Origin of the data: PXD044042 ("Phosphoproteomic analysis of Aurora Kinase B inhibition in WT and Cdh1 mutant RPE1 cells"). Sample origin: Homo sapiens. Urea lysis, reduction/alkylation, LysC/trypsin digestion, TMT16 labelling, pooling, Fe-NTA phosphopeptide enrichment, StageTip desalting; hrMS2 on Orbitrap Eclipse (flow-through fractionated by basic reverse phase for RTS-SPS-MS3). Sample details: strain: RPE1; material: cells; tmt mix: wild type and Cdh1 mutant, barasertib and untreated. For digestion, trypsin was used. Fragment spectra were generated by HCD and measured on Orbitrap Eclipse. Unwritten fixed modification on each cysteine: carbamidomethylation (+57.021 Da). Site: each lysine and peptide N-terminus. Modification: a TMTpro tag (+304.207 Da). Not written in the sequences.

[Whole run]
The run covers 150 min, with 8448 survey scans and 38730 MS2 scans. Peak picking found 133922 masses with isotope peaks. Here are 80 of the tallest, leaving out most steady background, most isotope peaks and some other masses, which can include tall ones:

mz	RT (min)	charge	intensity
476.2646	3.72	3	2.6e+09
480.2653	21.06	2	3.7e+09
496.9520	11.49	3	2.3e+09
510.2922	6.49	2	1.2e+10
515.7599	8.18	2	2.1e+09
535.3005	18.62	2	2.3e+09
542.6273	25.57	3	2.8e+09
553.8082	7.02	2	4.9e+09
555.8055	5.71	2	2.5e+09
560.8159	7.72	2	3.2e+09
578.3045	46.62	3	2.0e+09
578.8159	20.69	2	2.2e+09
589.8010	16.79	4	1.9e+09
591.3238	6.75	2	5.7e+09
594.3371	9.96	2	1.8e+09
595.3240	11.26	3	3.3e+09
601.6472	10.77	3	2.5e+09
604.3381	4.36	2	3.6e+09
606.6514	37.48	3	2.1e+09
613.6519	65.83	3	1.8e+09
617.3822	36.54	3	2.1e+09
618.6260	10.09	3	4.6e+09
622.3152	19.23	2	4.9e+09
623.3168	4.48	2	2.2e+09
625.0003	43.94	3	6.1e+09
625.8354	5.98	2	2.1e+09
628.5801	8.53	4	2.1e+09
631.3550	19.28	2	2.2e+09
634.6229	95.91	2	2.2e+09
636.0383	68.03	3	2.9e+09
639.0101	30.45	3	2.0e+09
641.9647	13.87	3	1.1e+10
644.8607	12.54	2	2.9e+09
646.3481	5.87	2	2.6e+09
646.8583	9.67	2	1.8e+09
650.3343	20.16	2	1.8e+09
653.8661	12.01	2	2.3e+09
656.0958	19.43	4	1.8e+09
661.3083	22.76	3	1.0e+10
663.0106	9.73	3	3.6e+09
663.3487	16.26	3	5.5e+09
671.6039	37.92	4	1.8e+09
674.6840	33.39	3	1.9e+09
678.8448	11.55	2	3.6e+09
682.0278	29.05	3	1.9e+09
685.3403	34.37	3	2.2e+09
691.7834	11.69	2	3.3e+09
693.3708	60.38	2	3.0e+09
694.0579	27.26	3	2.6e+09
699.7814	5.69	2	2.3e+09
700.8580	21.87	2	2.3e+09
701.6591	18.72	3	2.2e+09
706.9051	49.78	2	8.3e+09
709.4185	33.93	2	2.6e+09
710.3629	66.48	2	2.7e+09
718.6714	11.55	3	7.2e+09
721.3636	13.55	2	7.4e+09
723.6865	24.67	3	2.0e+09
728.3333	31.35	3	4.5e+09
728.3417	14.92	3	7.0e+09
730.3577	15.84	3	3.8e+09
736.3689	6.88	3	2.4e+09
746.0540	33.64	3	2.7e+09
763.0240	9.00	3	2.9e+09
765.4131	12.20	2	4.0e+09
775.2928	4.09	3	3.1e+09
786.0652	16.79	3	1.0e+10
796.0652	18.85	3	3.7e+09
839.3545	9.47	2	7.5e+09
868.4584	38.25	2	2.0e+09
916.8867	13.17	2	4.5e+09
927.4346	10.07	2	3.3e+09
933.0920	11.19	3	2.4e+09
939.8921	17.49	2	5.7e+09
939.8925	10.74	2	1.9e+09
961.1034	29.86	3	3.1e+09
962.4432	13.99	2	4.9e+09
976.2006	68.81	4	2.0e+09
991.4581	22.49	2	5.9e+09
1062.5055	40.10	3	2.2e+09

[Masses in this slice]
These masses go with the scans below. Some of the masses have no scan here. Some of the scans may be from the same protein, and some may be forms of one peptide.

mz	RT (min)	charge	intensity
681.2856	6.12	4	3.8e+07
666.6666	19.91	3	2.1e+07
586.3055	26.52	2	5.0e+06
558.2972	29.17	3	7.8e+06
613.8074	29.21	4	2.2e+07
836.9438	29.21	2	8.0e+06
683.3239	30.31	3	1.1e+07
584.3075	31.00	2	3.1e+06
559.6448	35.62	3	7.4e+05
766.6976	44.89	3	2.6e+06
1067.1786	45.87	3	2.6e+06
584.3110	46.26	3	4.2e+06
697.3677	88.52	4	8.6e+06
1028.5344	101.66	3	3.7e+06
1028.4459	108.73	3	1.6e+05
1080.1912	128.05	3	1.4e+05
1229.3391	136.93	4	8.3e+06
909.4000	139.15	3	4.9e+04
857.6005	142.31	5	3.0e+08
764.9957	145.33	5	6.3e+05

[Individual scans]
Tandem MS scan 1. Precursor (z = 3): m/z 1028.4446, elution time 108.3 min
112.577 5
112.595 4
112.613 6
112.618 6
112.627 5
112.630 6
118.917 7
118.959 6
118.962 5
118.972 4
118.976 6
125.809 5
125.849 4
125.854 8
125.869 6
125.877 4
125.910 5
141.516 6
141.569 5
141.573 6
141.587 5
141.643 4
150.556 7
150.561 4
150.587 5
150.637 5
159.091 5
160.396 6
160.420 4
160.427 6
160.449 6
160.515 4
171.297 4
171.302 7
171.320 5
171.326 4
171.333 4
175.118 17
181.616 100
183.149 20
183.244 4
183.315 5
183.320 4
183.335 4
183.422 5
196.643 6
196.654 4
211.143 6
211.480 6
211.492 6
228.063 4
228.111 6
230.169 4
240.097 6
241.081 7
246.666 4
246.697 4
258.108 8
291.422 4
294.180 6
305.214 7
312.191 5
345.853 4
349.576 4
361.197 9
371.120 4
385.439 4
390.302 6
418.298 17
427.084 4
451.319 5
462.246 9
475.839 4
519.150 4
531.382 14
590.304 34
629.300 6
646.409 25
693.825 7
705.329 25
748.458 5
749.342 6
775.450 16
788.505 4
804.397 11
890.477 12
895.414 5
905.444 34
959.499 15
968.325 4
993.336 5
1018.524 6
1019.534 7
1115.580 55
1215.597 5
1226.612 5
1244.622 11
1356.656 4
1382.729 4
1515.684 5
Sequence: ILDEDS(ph)WS(ph)DGEQEPITVDQTWR
Chance of being right: 99%
Not ruled out: -
Protein: KAT8 regulatory NSL complex subunit 2 (KANSL2, Q9H9L4)
Marked peaks:
159.091  immonium W
175.118  y1
294.180  internal-PIT-H2O
305.214  intact tag
312.191  internal-PIT
361.197  y2
390.302  a1
418.298  b1
462.246  y3
531.382  b2
590.304  y4
646.409  b3
705.329  y5
775.450  b4
804.397  y6
890.477  b5
905.444  y7
959.499  b6-H3PO4
1018.524  y8
1019.534  y8 13C
1115.580  y9
1226.612  y10-H2O
1244.622  y10

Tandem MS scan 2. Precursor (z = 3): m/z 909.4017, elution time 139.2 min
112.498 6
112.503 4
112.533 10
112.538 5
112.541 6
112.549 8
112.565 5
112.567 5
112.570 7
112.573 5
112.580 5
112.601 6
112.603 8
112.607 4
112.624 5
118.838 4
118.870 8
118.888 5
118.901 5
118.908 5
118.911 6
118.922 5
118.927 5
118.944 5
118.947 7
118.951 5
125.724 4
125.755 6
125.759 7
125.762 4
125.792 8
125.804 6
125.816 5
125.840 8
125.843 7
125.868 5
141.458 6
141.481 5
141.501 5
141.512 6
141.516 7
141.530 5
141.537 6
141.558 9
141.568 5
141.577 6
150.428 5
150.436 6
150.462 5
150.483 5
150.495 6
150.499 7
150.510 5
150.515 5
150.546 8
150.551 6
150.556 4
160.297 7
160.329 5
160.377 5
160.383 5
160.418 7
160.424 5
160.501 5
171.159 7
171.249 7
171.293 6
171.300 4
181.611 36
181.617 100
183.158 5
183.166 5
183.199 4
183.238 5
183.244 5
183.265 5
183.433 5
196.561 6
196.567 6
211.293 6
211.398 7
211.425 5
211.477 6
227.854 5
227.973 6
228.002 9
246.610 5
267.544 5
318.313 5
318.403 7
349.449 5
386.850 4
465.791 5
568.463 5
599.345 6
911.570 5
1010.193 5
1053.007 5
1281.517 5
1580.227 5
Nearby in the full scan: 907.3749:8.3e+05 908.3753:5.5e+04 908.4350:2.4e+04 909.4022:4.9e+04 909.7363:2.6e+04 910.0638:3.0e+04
Sequence: not identified

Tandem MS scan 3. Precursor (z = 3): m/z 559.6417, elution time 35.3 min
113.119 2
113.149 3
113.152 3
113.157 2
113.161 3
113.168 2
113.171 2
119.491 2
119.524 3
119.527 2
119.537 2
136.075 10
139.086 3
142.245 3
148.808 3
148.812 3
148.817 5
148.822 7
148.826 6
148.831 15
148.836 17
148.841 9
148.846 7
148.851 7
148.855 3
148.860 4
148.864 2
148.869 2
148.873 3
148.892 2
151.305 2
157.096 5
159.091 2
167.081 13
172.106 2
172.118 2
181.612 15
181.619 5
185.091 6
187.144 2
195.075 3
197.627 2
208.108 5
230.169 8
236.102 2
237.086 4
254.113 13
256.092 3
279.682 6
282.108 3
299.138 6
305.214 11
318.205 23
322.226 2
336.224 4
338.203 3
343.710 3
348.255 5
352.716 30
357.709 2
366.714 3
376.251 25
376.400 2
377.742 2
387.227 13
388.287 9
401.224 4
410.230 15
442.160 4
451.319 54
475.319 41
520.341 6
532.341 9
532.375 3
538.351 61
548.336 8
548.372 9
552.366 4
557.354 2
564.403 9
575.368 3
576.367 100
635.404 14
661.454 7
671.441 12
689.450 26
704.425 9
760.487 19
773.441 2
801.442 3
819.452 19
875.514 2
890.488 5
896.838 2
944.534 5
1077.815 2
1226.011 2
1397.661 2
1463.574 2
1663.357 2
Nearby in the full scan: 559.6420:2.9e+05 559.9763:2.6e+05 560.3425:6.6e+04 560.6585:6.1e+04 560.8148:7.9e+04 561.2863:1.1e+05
Sequence: AEGTVIS(ph)SPK
Chance of being right: 40%
Not ruled out: -
Protein: Zinc finger and SCAN domain-containing protein 1 (ZSCAN1, Q8NBB4), if the peptide is right
Marked peaks:
305.214  intact tag
318.205  y3++
348.255  a1
352.716  y4-H3PO4++
376.251  b1
451.319  y1
548.372  y2
635.404  y3
704.425  y4-H3PO4
875.514  b6
944.534  b7-H3PO4

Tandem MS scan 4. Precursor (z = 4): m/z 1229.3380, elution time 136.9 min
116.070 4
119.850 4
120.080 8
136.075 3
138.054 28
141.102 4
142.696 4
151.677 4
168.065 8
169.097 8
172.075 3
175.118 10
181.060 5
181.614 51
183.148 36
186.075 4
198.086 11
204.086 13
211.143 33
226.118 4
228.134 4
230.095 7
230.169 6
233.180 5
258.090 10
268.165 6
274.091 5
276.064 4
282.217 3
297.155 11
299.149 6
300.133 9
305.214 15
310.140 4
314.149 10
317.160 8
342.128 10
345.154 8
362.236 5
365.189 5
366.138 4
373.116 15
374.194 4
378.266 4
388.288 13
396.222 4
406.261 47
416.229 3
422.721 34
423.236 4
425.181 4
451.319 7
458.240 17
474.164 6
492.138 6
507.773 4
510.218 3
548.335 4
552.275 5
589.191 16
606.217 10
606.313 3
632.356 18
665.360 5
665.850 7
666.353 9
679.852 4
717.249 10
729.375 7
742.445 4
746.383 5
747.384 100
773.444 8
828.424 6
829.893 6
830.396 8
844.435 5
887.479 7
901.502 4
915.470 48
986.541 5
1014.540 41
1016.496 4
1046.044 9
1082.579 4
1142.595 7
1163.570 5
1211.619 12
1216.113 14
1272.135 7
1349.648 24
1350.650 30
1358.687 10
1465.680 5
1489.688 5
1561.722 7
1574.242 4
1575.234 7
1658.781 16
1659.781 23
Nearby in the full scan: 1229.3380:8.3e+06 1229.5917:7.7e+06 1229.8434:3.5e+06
Sequence: TPEDPAVQS(ph)FPLVPCDTDQPQDKPPDWFTSYLETFR as its M+2 isotope
Chance of being right: 85%
Not ruled out: TPEDPAVQS(ph)FPLVPCDTDQPQDKPPDWFSTYLETFR as its M+2 isotope (prob. 10%)
Protein: Next to BRCA1 gene 1 protein (NBR1, Q14596)
Marked peaks, assuming the first:
120.080  immonium F
136.075  immonium Y
141.102  internal-PA-CO
169.097  internal-PA
175.118  y1
183.148  internal-PL-CO
211.143  internal-PL
226.118  internal-QP
228.134  internal-VQ
230.095  internal-PC-CO
258.090  internal-PC
268.165  internal-PAV
276.064  internal-CD
305.214  intact tag
310.140  internal-PPD
342.128  internal-PED
373.116  internal-PCD
378.266  a1
396.222  internal-PAVQ
406.261  b1
423.236  y3
474.164  internal-PCDT
492.138  internal-CDTD
510.218  internal-PEDPA
548.335  internal-DK
552.275  y4
589.191  internal-PCDTD
632.356  b3
665.360  y5
717.249  internal-PCDTDQ
729.375  b4-H2O
742.445  internal-DKPP
747.384  b4
773.444  internal-PQDK
828.424  y6
829.893  y13++
830.396  y13++ 13C
844.435  b5
887.479  a6
915.470  b6
986.541  a7
1014.540  b7
1016.496  y8
1046.044  y14++
1142.595  b8
1163.570  y9
1211.619  b9-H3PO4
1216.113  y17++
1349.648  y10
1350.650  y10 13C
1358.687  b10-H3PO4
1561.722  y12
1574.242  y23++
1658.781  y13
1659.781  y13 13C

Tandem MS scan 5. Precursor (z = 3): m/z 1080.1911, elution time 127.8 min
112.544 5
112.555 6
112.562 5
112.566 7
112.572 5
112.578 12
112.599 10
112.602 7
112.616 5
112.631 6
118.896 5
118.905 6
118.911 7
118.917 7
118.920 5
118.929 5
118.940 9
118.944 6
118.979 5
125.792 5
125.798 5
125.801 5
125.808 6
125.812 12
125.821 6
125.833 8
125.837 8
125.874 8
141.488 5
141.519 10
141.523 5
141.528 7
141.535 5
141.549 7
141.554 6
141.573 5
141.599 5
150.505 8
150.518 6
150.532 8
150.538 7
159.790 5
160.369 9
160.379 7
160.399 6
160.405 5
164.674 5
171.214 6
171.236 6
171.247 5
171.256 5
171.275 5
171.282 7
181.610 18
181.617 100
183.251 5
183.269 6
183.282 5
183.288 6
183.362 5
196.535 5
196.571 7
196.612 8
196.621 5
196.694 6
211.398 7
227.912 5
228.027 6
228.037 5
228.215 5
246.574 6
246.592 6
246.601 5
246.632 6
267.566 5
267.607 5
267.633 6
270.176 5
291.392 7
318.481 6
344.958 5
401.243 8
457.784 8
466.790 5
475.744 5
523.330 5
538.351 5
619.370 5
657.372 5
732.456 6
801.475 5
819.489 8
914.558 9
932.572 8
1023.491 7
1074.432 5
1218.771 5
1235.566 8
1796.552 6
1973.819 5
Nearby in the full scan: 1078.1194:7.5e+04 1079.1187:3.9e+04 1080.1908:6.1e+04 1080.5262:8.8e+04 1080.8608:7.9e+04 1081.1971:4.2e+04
Sequence: TGGVLSLIDCTLIEEPDAS(ph)DDDSK
Chance of being right: 85%
Not ruled out: -
Protein: Ras-specific guanine nucleotide-releasing factor 2 (RASGRF2, O14827)
Marked peaks:
538.351  y2
619.370  b4
732.456  b5
801.475  b6-H2O
819.489  b6
914.558  b7-H2O
932.572  b7
1023.491  y7-H3PO4
1235.566  y9-H3PO4

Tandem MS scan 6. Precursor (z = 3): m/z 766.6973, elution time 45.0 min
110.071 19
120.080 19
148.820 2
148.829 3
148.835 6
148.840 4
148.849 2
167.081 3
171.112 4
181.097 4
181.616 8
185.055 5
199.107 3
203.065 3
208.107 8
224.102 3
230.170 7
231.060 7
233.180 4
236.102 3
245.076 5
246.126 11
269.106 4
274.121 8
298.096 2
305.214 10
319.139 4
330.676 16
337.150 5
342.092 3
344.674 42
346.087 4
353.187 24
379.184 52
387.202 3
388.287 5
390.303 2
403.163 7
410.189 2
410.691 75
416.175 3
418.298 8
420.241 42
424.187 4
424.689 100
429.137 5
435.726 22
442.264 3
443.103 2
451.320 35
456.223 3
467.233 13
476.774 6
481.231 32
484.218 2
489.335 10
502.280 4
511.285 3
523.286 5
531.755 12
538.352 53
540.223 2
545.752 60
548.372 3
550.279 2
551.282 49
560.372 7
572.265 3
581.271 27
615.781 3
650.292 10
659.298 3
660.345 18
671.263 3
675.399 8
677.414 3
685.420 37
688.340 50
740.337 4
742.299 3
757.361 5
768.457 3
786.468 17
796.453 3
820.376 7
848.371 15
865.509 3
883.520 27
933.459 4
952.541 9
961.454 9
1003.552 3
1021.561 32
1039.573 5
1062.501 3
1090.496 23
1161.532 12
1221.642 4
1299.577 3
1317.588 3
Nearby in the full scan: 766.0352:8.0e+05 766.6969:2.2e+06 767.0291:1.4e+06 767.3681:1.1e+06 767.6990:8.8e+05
Sequence: DMHCLEASS(ph)PTFSK
Chance of being right: 80%
Not ruled out: DMHCLEAS(ph)SPTFSK (prob. 15%)
Protein: Probable helicase senataxin (SETX, Q7Z333)
Marked peaks, assuming the first:
110.071  immonium H
120.080  immonium F
171.112  internal-PT-CO
181.097  internal-PT-H2O
199.107  internal-PT
246.126  internal-CL-CO
269.106  internal-MH
274.121  internal-CL
298.096  internal-HC
305.214  intact tag
344.674  b3++
403.163  internal-CLE
420.241  b1
424.689  b4++
429.137  internal-MHC
442.264  y5++
451.320  y1
476.774  y6-H3PO4++
481.231  b5++
523.286  a2
538.352  y2
540.223  internal-HCLE
545.752  b6++
551.282  b2
572.265  b7-H2O++
581.271  b7++
615.781  b8-H2O++
659.298  b9-H3PO4++
660.345  a3
685.420  y3
688.340  b3
768.457  y4-H2O
786.468  y4
820.376  a4
848.371  b4
865.509  y5-H2O
883.520  y5
933.459  a5
952.541  y6-H3PO4
961.454  b5
1039.573  y7-H3PO4
1062.501  a6
1090.496  b6
1161.532  b7
1317.588  b9-H3PO4

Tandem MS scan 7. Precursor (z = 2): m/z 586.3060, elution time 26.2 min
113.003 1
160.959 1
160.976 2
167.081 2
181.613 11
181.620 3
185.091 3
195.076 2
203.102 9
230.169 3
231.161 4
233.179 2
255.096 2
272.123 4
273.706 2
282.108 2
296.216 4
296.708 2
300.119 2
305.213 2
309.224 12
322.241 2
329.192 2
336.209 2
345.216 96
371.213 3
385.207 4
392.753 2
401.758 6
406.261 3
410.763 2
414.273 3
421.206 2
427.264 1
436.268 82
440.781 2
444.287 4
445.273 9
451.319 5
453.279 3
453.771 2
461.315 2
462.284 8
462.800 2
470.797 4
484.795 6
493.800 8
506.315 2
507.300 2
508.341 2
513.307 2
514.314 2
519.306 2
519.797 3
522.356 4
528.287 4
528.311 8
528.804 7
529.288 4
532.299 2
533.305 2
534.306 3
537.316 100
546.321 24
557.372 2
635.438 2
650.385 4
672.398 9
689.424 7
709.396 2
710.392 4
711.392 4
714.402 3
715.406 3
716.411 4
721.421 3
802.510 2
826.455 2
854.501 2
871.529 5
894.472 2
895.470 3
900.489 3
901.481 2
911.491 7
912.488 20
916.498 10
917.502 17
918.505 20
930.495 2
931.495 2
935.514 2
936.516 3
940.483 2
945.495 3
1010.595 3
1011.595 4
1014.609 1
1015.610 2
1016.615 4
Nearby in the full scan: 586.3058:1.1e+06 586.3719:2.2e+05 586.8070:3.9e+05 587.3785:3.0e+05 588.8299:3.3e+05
Sequence: no peptide assigned

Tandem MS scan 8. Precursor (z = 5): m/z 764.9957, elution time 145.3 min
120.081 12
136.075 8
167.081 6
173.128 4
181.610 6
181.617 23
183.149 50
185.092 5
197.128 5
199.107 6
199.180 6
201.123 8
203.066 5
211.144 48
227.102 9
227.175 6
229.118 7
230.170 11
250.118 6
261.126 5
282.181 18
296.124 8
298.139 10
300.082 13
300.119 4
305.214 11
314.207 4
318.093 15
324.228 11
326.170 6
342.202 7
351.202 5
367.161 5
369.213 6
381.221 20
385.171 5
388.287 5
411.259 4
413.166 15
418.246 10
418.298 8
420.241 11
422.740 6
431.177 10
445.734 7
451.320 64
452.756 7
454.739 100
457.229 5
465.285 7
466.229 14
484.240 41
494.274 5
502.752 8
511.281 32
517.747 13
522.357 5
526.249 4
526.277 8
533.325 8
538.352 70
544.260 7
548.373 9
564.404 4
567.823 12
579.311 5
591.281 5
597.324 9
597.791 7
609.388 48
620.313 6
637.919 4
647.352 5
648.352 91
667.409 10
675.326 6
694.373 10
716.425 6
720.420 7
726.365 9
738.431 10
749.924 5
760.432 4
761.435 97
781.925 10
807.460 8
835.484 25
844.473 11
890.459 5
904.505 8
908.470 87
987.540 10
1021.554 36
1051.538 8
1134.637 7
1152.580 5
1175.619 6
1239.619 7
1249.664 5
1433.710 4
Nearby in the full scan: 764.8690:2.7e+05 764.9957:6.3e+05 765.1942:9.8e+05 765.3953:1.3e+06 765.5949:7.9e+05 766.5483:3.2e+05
Sequence: DLDLM(ox)LLDDSLLPLASDPLLSTM(ox)S(ph)PEASK
Chance of being right: 99%
Not ruled out: -
Protein: Transcription factor EB (TFEB, P19484)
Marked peaks:
173.128  internal-SL-CO
183.149  internal-LP-CO
199.107  internal-PE-CO
199.180  internal-LL-CO
201.123  internal-SL
203.066  internal-DS
211.144  internal-LP
227.102  internal-PE
227.175  internal-LL
229.118  internal-LD
261.126  internal-LM(ox)
282.181  internal-PLA
298.139  internal-PEA
300.082  internal-DDS-H2O
300.119  internal-SDP
305.214  intact tag
314.207  internal-SLL
318.093  internal-DDS
324.228  internal-LLP
326.170  internal-DPL
342.202  internal-LDL
369.213  internal-PLAS
385.171  internal-PEAS
411.259  internal-SLLP
418.246  y5++
420.241  b1
431.177  internal-LDDS
451.320  y1
452.756  y6-H3PO4++
457.229  internal-LLDD
484.240  internal-PLASD
526.277  y7-H3PO4++
533.325  b2
538.352  y2
609.388  y3
620.313  y9-H3PO4++
648.352  b3
720.420  y4-H2O
738.431  y4
761.435  b4
781.925  y12-H3PO4++
835.484  y5
844.473  b5-CH4SO
890.459  b5-H2O
904.505  y6-H3PO4
908.470  b5
1021.554  b6
1051.538  y7-H3PO4
1134.637  b7
1152.580  y8-H3PO4
1239.619  y9-H3PO4
1249.664  b8
1433.710  b10-H2O

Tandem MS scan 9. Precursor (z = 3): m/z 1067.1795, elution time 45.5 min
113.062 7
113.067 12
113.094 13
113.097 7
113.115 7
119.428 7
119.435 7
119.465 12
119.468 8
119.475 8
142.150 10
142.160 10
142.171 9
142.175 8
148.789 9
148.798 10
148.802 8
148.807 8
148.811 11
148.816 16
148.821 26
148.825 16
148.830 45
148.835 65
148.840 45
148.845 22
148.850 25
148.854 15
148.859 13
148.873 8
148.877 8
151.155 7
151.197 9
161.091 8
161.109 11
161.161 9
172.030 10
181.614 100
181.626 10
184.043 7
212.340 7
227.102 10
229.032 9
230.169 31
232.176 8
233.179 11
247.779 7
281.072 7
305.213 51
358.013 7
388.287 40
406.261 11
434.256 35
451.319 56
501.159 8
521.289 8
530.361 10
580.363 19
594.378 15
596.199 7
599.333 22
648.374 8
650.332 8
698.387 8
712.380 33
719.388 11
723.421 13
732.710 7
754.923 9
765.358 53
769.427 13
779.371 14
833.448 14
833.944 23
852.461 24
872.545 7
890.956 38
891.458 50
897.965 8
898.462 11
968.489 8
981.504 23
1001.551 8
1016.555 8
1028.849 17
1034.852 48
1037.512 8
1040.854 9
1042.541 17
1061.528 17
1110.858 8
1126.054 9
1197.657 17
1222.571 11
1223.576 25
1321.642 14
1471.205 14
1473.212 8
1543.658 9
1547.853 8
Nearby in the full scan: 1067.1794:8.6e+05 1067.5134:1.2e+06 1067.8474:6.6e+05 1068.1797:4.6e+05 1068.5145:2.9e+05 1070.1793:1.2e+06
Sequence: unidentified

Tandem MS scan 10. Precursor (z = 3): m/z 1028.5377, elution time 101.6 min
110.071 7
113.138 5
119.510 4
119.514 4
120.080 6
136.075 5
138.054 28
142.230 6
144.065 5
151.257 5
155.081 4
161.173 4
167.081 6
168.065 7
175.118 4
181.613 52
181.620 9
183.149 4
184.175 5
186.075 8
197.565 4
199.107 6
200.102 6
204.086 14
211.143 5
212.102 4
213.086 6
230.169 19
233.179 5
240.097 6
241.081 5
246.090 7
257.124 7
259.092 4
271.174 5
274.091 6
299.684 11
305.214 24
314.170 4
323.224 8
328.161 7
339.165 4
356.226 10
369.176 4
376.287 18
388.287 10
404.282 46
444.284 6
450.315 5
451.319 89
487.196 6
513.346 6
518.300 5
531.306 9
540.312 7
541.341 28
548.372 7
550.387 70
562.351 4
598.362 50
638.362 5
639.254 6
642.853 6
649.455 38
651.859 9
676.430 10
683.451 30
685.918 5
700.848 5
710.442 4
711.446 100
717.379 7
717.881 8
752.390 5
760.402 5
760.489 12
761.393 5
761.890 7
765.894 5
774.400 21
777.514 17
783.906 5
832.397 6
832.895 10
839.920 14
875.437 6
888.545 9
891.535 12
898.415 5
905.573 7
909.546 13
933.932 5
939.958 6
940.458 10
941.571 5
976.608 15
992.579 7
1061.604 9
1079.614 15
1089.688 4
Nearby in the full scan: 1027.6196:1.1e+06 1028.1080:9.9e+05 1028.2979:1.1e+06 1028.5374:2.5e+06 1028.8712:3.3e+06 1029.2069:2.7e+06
Sequence: VHGLPTTS(ph)PSGMNMAELAQQVVK
Chance of being right: 85%
Not ruled out: VHGLPTT(ph)SPSGMNMAELAQQVVK (prob. 10%)
Protein: Transcription factor EB (TFEB, P19484)
Marked peaks, assuming the first:
110.071  immonium H
183.149  internal-LP-CO
199.107  internal-PT
200.102  internal-AQ
211.143  internal-LP
246.090  internal-MN
257.124  internal-QQ
271.174  b2++
299.684  b3++
305.214  intact tag
314.170  internal-AEL
328.161  internal-AQQ
356.226  b4++
376.287  a1
404.282  b1
451.319  y1
487.196  internal-PSGMN
513.346  a2
540.312  b8-H3PO4++
541.341  b2
550.387  y2
598.362  b3
649.455  y3
683.451  a4
700.848  b11-H2O++
711.446  b4
760.489  y4-NH3
777.514  y4
832.397  b13++
832.895  b13++ 13C
888.545  y5-NH3
891.535  b6-H2O
905.573  y5
909.546  b6
976.608  y6
992.579  b7-H2O
1079.614  b8-H3PO4
1089.688  y7

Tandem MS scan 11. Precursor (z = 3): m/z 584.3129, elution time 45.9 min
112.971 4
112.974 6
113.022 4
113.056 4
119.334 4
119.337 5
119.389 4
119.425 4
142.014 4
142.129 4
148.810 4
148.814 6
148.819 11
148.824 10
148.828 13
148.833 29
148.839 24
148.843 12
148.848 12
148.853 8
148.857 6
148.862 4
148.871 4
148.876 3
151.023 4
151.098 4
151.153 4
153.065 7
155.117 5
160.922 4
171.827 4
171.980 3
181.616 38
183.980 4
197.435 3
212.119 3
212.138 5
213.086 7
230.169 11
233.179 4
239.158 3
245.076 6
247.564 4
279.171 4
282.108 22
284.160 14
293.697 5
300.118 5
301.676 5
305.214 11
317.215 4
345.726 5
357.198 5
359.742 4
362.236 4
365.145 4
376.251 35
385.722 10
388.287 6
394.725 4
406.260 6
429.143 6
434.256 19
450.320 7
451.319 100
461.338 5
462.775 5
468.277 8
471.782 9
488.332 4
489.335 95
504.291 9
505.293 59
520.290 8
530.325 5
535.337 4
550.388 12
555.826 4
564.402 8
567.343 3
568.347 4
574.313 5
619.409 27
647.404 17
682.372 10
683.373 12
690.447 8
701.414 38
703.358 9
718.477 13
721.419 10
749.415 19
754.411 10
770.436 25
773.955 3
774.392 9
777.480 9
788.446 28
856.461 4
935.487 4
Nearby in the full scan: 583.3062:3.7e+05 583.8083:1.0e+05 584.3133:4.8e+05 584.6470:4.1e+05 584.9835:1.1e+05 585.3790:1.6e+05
Sequence: ALPDSM(ox)VS(ph)VK
Chance of being right: 99%
Not ruled out: -
Protein: Next to BRCA1 gene 1 protein (NBR1, Q14596)
Marked peaks:
282.108  internal-PDS-H2O
300.118  internal-PDS
305.214  intact tag
359.742  y4-H3PO4++
376.251  b1
451.319  y1
461.338  a2
489.335  b2
550.388  y2
619.409  y3-H3PO4
701.414  b4
718.477  y4-H3PO4
770.436  b5-H2O
788.446  b5
935.487  b6

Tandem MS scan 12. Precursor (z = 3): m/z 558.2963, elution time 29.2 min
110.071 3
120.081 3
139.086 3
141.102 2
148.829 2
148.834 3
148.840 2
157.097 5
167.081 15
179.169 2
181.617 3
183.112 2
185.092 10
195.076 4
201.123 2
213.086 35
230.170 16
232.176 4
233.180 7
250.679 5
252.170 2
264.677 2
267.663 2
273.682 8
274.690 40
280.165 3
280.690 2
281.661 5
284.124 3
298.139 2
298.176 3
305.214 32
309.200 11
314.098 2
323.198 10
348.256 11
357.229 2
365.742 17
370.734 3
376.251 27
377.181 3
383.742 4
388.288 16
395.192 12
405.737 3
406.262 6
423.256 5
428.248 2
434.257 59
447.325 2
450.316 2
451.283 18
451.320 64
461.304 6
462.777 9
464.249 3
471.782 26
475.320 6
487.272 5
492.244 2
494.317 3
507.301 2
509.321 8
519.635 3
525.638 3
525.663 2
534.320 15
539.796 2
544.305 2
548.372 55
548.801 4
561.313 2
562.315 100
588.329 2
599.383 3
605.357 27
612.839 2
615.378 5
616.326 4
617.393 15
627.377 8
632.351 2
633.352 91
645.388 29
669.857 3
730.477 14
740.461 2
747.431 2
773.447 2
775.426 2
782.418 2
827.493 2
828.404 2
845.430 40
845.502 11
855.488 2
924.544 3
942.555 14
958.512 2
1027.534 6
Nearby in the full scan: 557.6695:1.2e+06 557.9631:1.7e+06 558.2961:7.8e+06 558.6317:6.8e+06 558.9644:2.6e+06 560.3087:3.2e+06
Sequence: EQAPDIS(ph)PK
Chance of being right: 99%
Not ruled out: -
Protein: Probable helicase senataxin (SETX, Q7Z333)
Marked peaks:
185.092  internal-PD-CO
213.086  internal-PD
274.690  y2++
284.124  internal-APD
305.214  intact tag
309.200  y3-H3PO4++
365.742  y4-H3PO4++
406.262  a1
423.256  y5-H3PO4++
434.257  b1
451.320  y1
471.782  y6-H3PO4++
507.301  y7-H3PO4++
525.638  prec-H3PO4+++
534.320  a2
544.305  b2-H2O
548.372  y2
562.315  b2
605.357  a3
616.326  b3-NH3
617.393  y3-H3PO4
633.352  b3
730.477  y4-H3PO4
828.404  b5-NH3
845.430  b5
845.502  y5-H3PO4
942.555  y6-H3PO4
958.512  b6
1027.534  b7-H3PO4

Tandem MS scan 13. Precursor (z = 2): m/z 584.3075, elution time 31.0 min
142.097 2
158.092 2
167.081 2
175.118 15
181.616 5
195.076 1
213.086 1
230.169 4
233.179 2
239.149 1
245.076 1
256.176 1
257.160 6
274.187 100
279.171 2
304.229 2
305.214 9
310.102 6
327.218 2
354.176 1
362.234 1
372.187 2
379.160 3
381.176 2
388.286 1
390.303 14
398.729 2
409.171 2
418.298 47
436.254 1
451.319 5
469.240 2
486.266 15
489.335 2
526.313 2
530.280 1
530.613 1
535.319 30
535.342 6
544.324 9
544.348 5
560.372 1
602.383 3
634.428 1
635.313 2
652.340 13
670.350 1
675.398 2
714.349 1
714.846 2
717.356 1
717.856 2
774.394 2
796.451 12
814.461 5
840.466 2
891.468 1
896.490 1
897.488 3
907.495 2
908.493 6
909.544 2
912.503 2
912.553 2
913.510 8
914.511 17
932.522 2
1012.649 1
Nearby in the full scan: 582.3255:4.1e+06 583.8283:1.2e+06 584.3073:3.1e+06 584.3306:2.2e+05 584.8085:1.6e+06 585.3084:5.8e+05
Sequence: LPS(ph)PDVR
Chance of being right: 99%
Not ruled out: -
Protein: Uncharacterized protein C1orf198 (C1orf198, Q9H425)
Marked peaks:
158.092  y1-NH3
175.118  y1
213.086  internal-PD
256.176  y2-H2O
257.160  y2-NH3
274.187  y2
305.214  intact tag
372.187  y3-NH3
390.303  a1
418.298  b1
469.240  y4-NH3
486.266  y4
535.319  prec-H3PO4++
652.340  y6-H3PO4
796.451  b5-H3PO4

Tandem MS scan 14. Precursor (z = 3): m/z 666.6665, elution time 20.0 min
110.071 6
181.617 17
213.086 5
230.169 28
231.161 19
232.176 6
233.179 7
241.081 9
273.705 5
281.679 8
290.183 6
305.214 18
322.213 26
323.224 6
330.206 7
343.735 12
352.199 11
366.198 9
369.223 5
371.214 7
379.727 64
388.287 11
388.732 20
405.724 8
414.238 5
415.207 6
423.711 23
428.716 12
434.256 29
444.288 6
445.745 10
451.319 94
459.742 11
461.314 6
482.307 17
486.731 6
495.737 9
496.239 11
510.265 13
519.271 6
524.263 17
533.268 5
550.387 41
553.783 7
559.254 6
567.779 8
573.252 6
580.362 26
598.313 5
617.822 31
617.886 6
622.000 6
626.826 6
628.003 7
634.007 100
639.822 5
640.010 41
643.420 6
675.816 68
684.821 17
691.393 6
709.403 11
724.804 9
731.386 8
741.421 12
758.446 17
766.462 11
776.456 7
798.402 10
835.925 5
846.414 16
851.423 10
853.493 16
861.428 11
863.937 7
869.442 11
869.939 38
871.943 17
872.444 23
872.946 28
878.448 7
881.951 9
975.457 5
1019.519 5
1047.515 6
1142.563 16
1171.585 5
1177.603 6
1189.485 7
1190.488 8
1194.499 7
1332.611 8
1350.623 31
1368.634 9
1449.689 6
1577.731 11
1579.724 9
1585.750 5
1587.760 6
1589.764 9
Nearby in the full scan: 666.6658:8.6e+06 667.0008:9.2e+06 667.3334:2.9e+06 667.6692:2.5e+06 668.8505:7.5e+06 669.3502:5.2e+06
Sequence: RLS(ph)DCESTDVK
Chance of being right: 99%
Not ruled out: -
Protein: Probable helicase senataxin (SETX, Q7Z333)
Marked peaks:
231.161  b1++
305.214  intact tag
322.213  b3-H3PO4++
379.727  b4-H3PO4++
428.716  b4++
451.319  y1
459.742  b5-H3PO4++
461.314  b1
524.263  b6-H3PO4++
550.387  y2
567.779  b7-H3PO4++
573.252  b6++
634.007  prec-H3PO4+++
643.420  b3-H3PO4
675.816  b9-H3PO4++
724.804  b9++
758.446  b4-H3PO4
766.462  y4
853.493  y5
1047.515  b6-H3PO4
1142.563  y7
1350.623  b9-H3PO4
1449.689  b10-H3PO4

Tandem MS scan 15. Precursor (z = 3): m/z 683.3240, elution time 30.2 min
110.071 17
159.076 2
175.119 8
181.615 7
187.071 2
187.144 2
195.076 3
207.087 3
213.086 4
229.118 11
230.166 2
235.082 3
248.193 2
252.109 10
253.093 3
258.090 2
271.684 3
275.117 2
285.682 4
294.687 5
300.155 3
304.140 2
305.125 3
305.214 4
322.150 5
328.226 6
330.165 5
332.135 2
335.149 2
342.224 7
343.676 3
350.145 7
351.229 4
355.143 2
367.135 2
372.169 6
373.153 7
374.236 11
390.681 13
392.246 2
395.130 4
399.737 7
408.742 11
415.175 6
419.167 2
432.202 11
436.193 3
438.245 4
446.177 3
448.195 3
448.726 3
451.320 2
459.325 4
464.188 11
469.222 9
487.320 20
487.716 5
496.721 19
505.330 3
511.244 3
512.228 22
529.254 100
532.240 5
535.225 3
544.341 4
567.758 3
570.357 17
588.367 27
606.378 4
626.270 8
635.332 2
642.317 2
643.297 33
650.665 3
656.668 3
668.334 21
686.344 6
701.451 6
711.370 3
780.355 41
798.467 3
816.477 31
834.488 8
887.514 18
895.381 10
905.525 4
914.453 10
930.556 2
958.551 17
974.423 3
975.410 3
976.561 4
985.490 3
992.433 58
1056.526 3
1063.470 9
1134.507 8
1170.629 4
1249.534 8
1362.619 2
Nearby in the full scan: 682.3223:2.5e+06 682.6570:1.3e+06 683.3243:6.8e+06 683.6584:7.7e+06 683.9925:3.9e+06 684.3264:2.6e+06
Sequence: S(ph)LTLDAAPDHNPPCR
Chance of being right: 80%
Not ruled out: SLT(ph)LDAAPDHNPPCR (prob. 15%)
Protein: Next to BRCA1 gene 1 protein (NBR1, Q14596)
Marked peaks, assuming the first:
110.071  immonium H
159.076  internal-DA-CO
175.119  y1
187.071  internal-DA
213.086  internal-PD
229.118  internal-LD
252.109  internal-HN
253.093  internal-DH
258.090  internal-PC
300.155  internal-LDA
305.214  intact tag
322.150  y5++
330.165  internal-TLD
335.149  y2
350.145  internal-PDH
355.143  internal-PPC
367.135  internal-DHN
390.681  y6++
415.175  y3-NH3
432.202  y3
448.195  y7++
464.188  internal-PDHN
487.320  b2-H3PO4
487.716  y8-H2O++
496.721  y8++
511.244  y4-H2O
512.228  y4-NH3
529.254  y4
532.240  y9++
567.758  y10++
588.367  b3-H3PO4
626.270  y5-NH3
643.297  y5
650.665  prec-H3PO4+++
668.334  b3-H2O
686.344  b3
701.451  b4-H3PO4
711.370  b11-H3PO4++
780.355  y6
816.477  b5-H3PO4
887.514  b6-H3PO4
895.381  y7
914.453  b5
958.551  b7-H3PO4
974.423  y8-H2O
975.410  y8-NH3
985.490  b6
992.433  y8
1056.526  b7
1063.470  y9
1134.507  y10
1170.629  b9-H3PO4
1249.534  y11
1362.619  y12

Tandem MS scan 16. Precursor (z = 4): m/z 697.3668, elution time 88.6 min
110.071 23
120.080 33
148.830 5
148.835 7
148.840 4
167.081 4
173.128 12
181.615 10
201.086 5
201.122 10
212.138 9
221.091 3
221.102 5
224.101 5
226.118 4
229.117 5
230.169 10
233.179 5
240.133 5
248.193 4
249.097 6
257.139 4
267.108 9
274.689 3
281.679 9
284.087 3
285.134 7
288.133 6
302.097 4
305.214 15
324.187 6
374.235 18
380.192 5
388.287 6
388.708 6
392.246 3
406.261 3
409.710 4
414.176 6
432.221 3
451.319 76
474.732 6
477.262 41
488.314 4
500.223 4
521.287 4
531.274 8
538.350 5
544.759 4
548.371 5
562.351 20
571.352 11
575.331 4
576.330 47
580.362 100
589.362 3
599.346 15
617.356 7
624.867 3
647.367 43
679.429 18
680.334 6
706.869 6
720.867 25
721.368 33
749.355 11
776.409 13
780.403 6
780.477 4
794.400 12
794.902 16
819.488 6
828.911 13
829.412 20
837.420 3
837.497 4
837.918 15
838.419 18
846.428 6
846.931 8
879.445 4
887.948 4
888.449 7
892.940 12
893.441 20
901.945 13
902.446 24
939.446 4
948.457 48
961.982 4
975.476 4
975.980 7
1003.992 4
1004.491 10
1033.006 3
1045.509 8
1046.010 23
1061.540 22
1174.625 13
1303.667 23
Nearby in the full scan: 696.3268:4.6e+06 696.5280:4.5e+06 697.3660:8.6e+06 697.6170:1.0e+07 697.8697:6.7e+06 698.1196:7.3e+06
Sequence: GDVAEGDLIEHFSQFGTVEK
Chance of being right: 99%
Not ruled out: -
Protein: Heterogeneous nuclear ribonucleoprotein A0 (HNRNPA0, Q13151)
Marked peaks:
110.071  immonium H
120.080  immonium F
173.128  internal-TV-CO
201.086  internal-AE
201.122  internal-TV
229.117  internal-DL
249.097  internal-EH-H2O
257.139  internal-HF-CO
267.108  internal-EH
281.679  y2-H2O++
284.087  internal-EGD-H2O
285.134  internal-HF
302.097  internal-EGD
305.214  intact tag
380.192  internal-IEH
414.176  internal-EHF
451.319  y1
477.262  b2
500.223  internal-HFSQ
562.351  y2-H2O
576.330  b3
580.362  y2
647.367  b4
679.429  y3
720.867  b11++
721.368  b11++ 13C
776.409  b5
780.477  y4
794.400  b12++
794.902  b12++ 13C
819.488  y5-H2O
828.911  b13-H2O++
829.412  b13-H2O++ 13C
837.497  y5
837.918  b13++
838.419  b13++ 13C
892.940  b14-H2O++
893.441  b14-H2O++ 13C
901.945  b14++
902.446  b14++ 13C
948.457  b7
975.476  b15++
975.980  b15++ 13C
1003.992  b16++
1045.509  b17-H2O++
1046.010  b17-NH3++
1061.540  b8
1174.625  b9
1303.667  b10

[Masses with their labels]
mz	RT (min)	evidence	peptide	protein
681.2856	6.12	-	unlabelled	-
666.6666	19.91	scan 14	RLS(ph)DCESTDVK	SETX
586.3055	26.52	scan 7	unlabelled	-
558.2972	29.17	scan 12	EQAPDIS(ph)PK	SETX
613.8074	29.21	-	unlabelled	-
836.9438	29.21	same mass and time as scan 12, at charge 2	EQAPDIS(ph)PK	SETX
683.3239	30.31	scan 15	S(ph)LTLDAAPDHNPPCR (site uncertain)	NBR1
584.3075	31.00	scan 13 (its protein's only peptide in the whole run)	LPS(ph)PDVR	C1orf198 (rests on one peptide)
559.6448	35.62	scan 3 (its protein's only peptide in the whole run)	AEGTVIS(ph)SPK (only a guess)	ZSCAN1, if the peptide is right (rests on one peptide)
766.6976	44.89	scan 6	DMHCLEASS(ph)PTFSK (site uncertain)	SETX
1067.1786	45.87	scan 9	unlabelled	-
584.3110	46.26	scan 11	ALPDSM(ox)VS(ph)VK	NBR1
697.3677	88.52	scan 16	GDVAEGDLIEHFSQFGTVEK	HNRNPA0
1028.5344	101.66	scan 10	VHGLPTTS(ph)PSGMNMAELAQQVVK (site uncertain)	TFEB
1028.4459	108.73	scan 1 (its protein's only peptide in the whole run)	ILDEDS(ph)WS(ph)DGEQEPITVDQTWR	KANSL2 (rests on one peptide)
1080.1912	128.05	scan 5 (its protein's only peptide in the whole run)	TGGVLSLIDCTLIEEPDAS(ph)DDDSK	RASGRF2 (rests on one peptide)
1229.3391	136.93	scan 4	TPEDPAVQS(ph)FPLVPCDTDQPQDKPPDWFTSYLETFR as its M+2 isotope	NBR1
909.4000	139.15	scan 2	unlabelled	-
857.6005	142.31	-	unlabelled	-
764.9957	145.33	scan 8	DLDLM(ox)LLDDSLLPLASDPLLSTM(ox)S(ph)PEASK	TFEB

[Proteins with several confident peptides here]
- Scans 4, 11 and 15: 3 peptides of Next to BRCA1 gene 1 protein (NBR1, Q14596). These scans cover residues 127-162, 618-627 and 656-670 of its 966 residues.
- Scans 6, 12 and 14: 3 peptides of Probable helicase senataxin (SETX, Q7Z333). These scans cover residues 634-647, 941-949 and 1364-1374 of its 2677 residues.
- Scans 8 and 10: 2 peptides of Transcription factor EB (TFEB, P19484). These scans cover residues 325-347 and 432-460 of its 476 residues.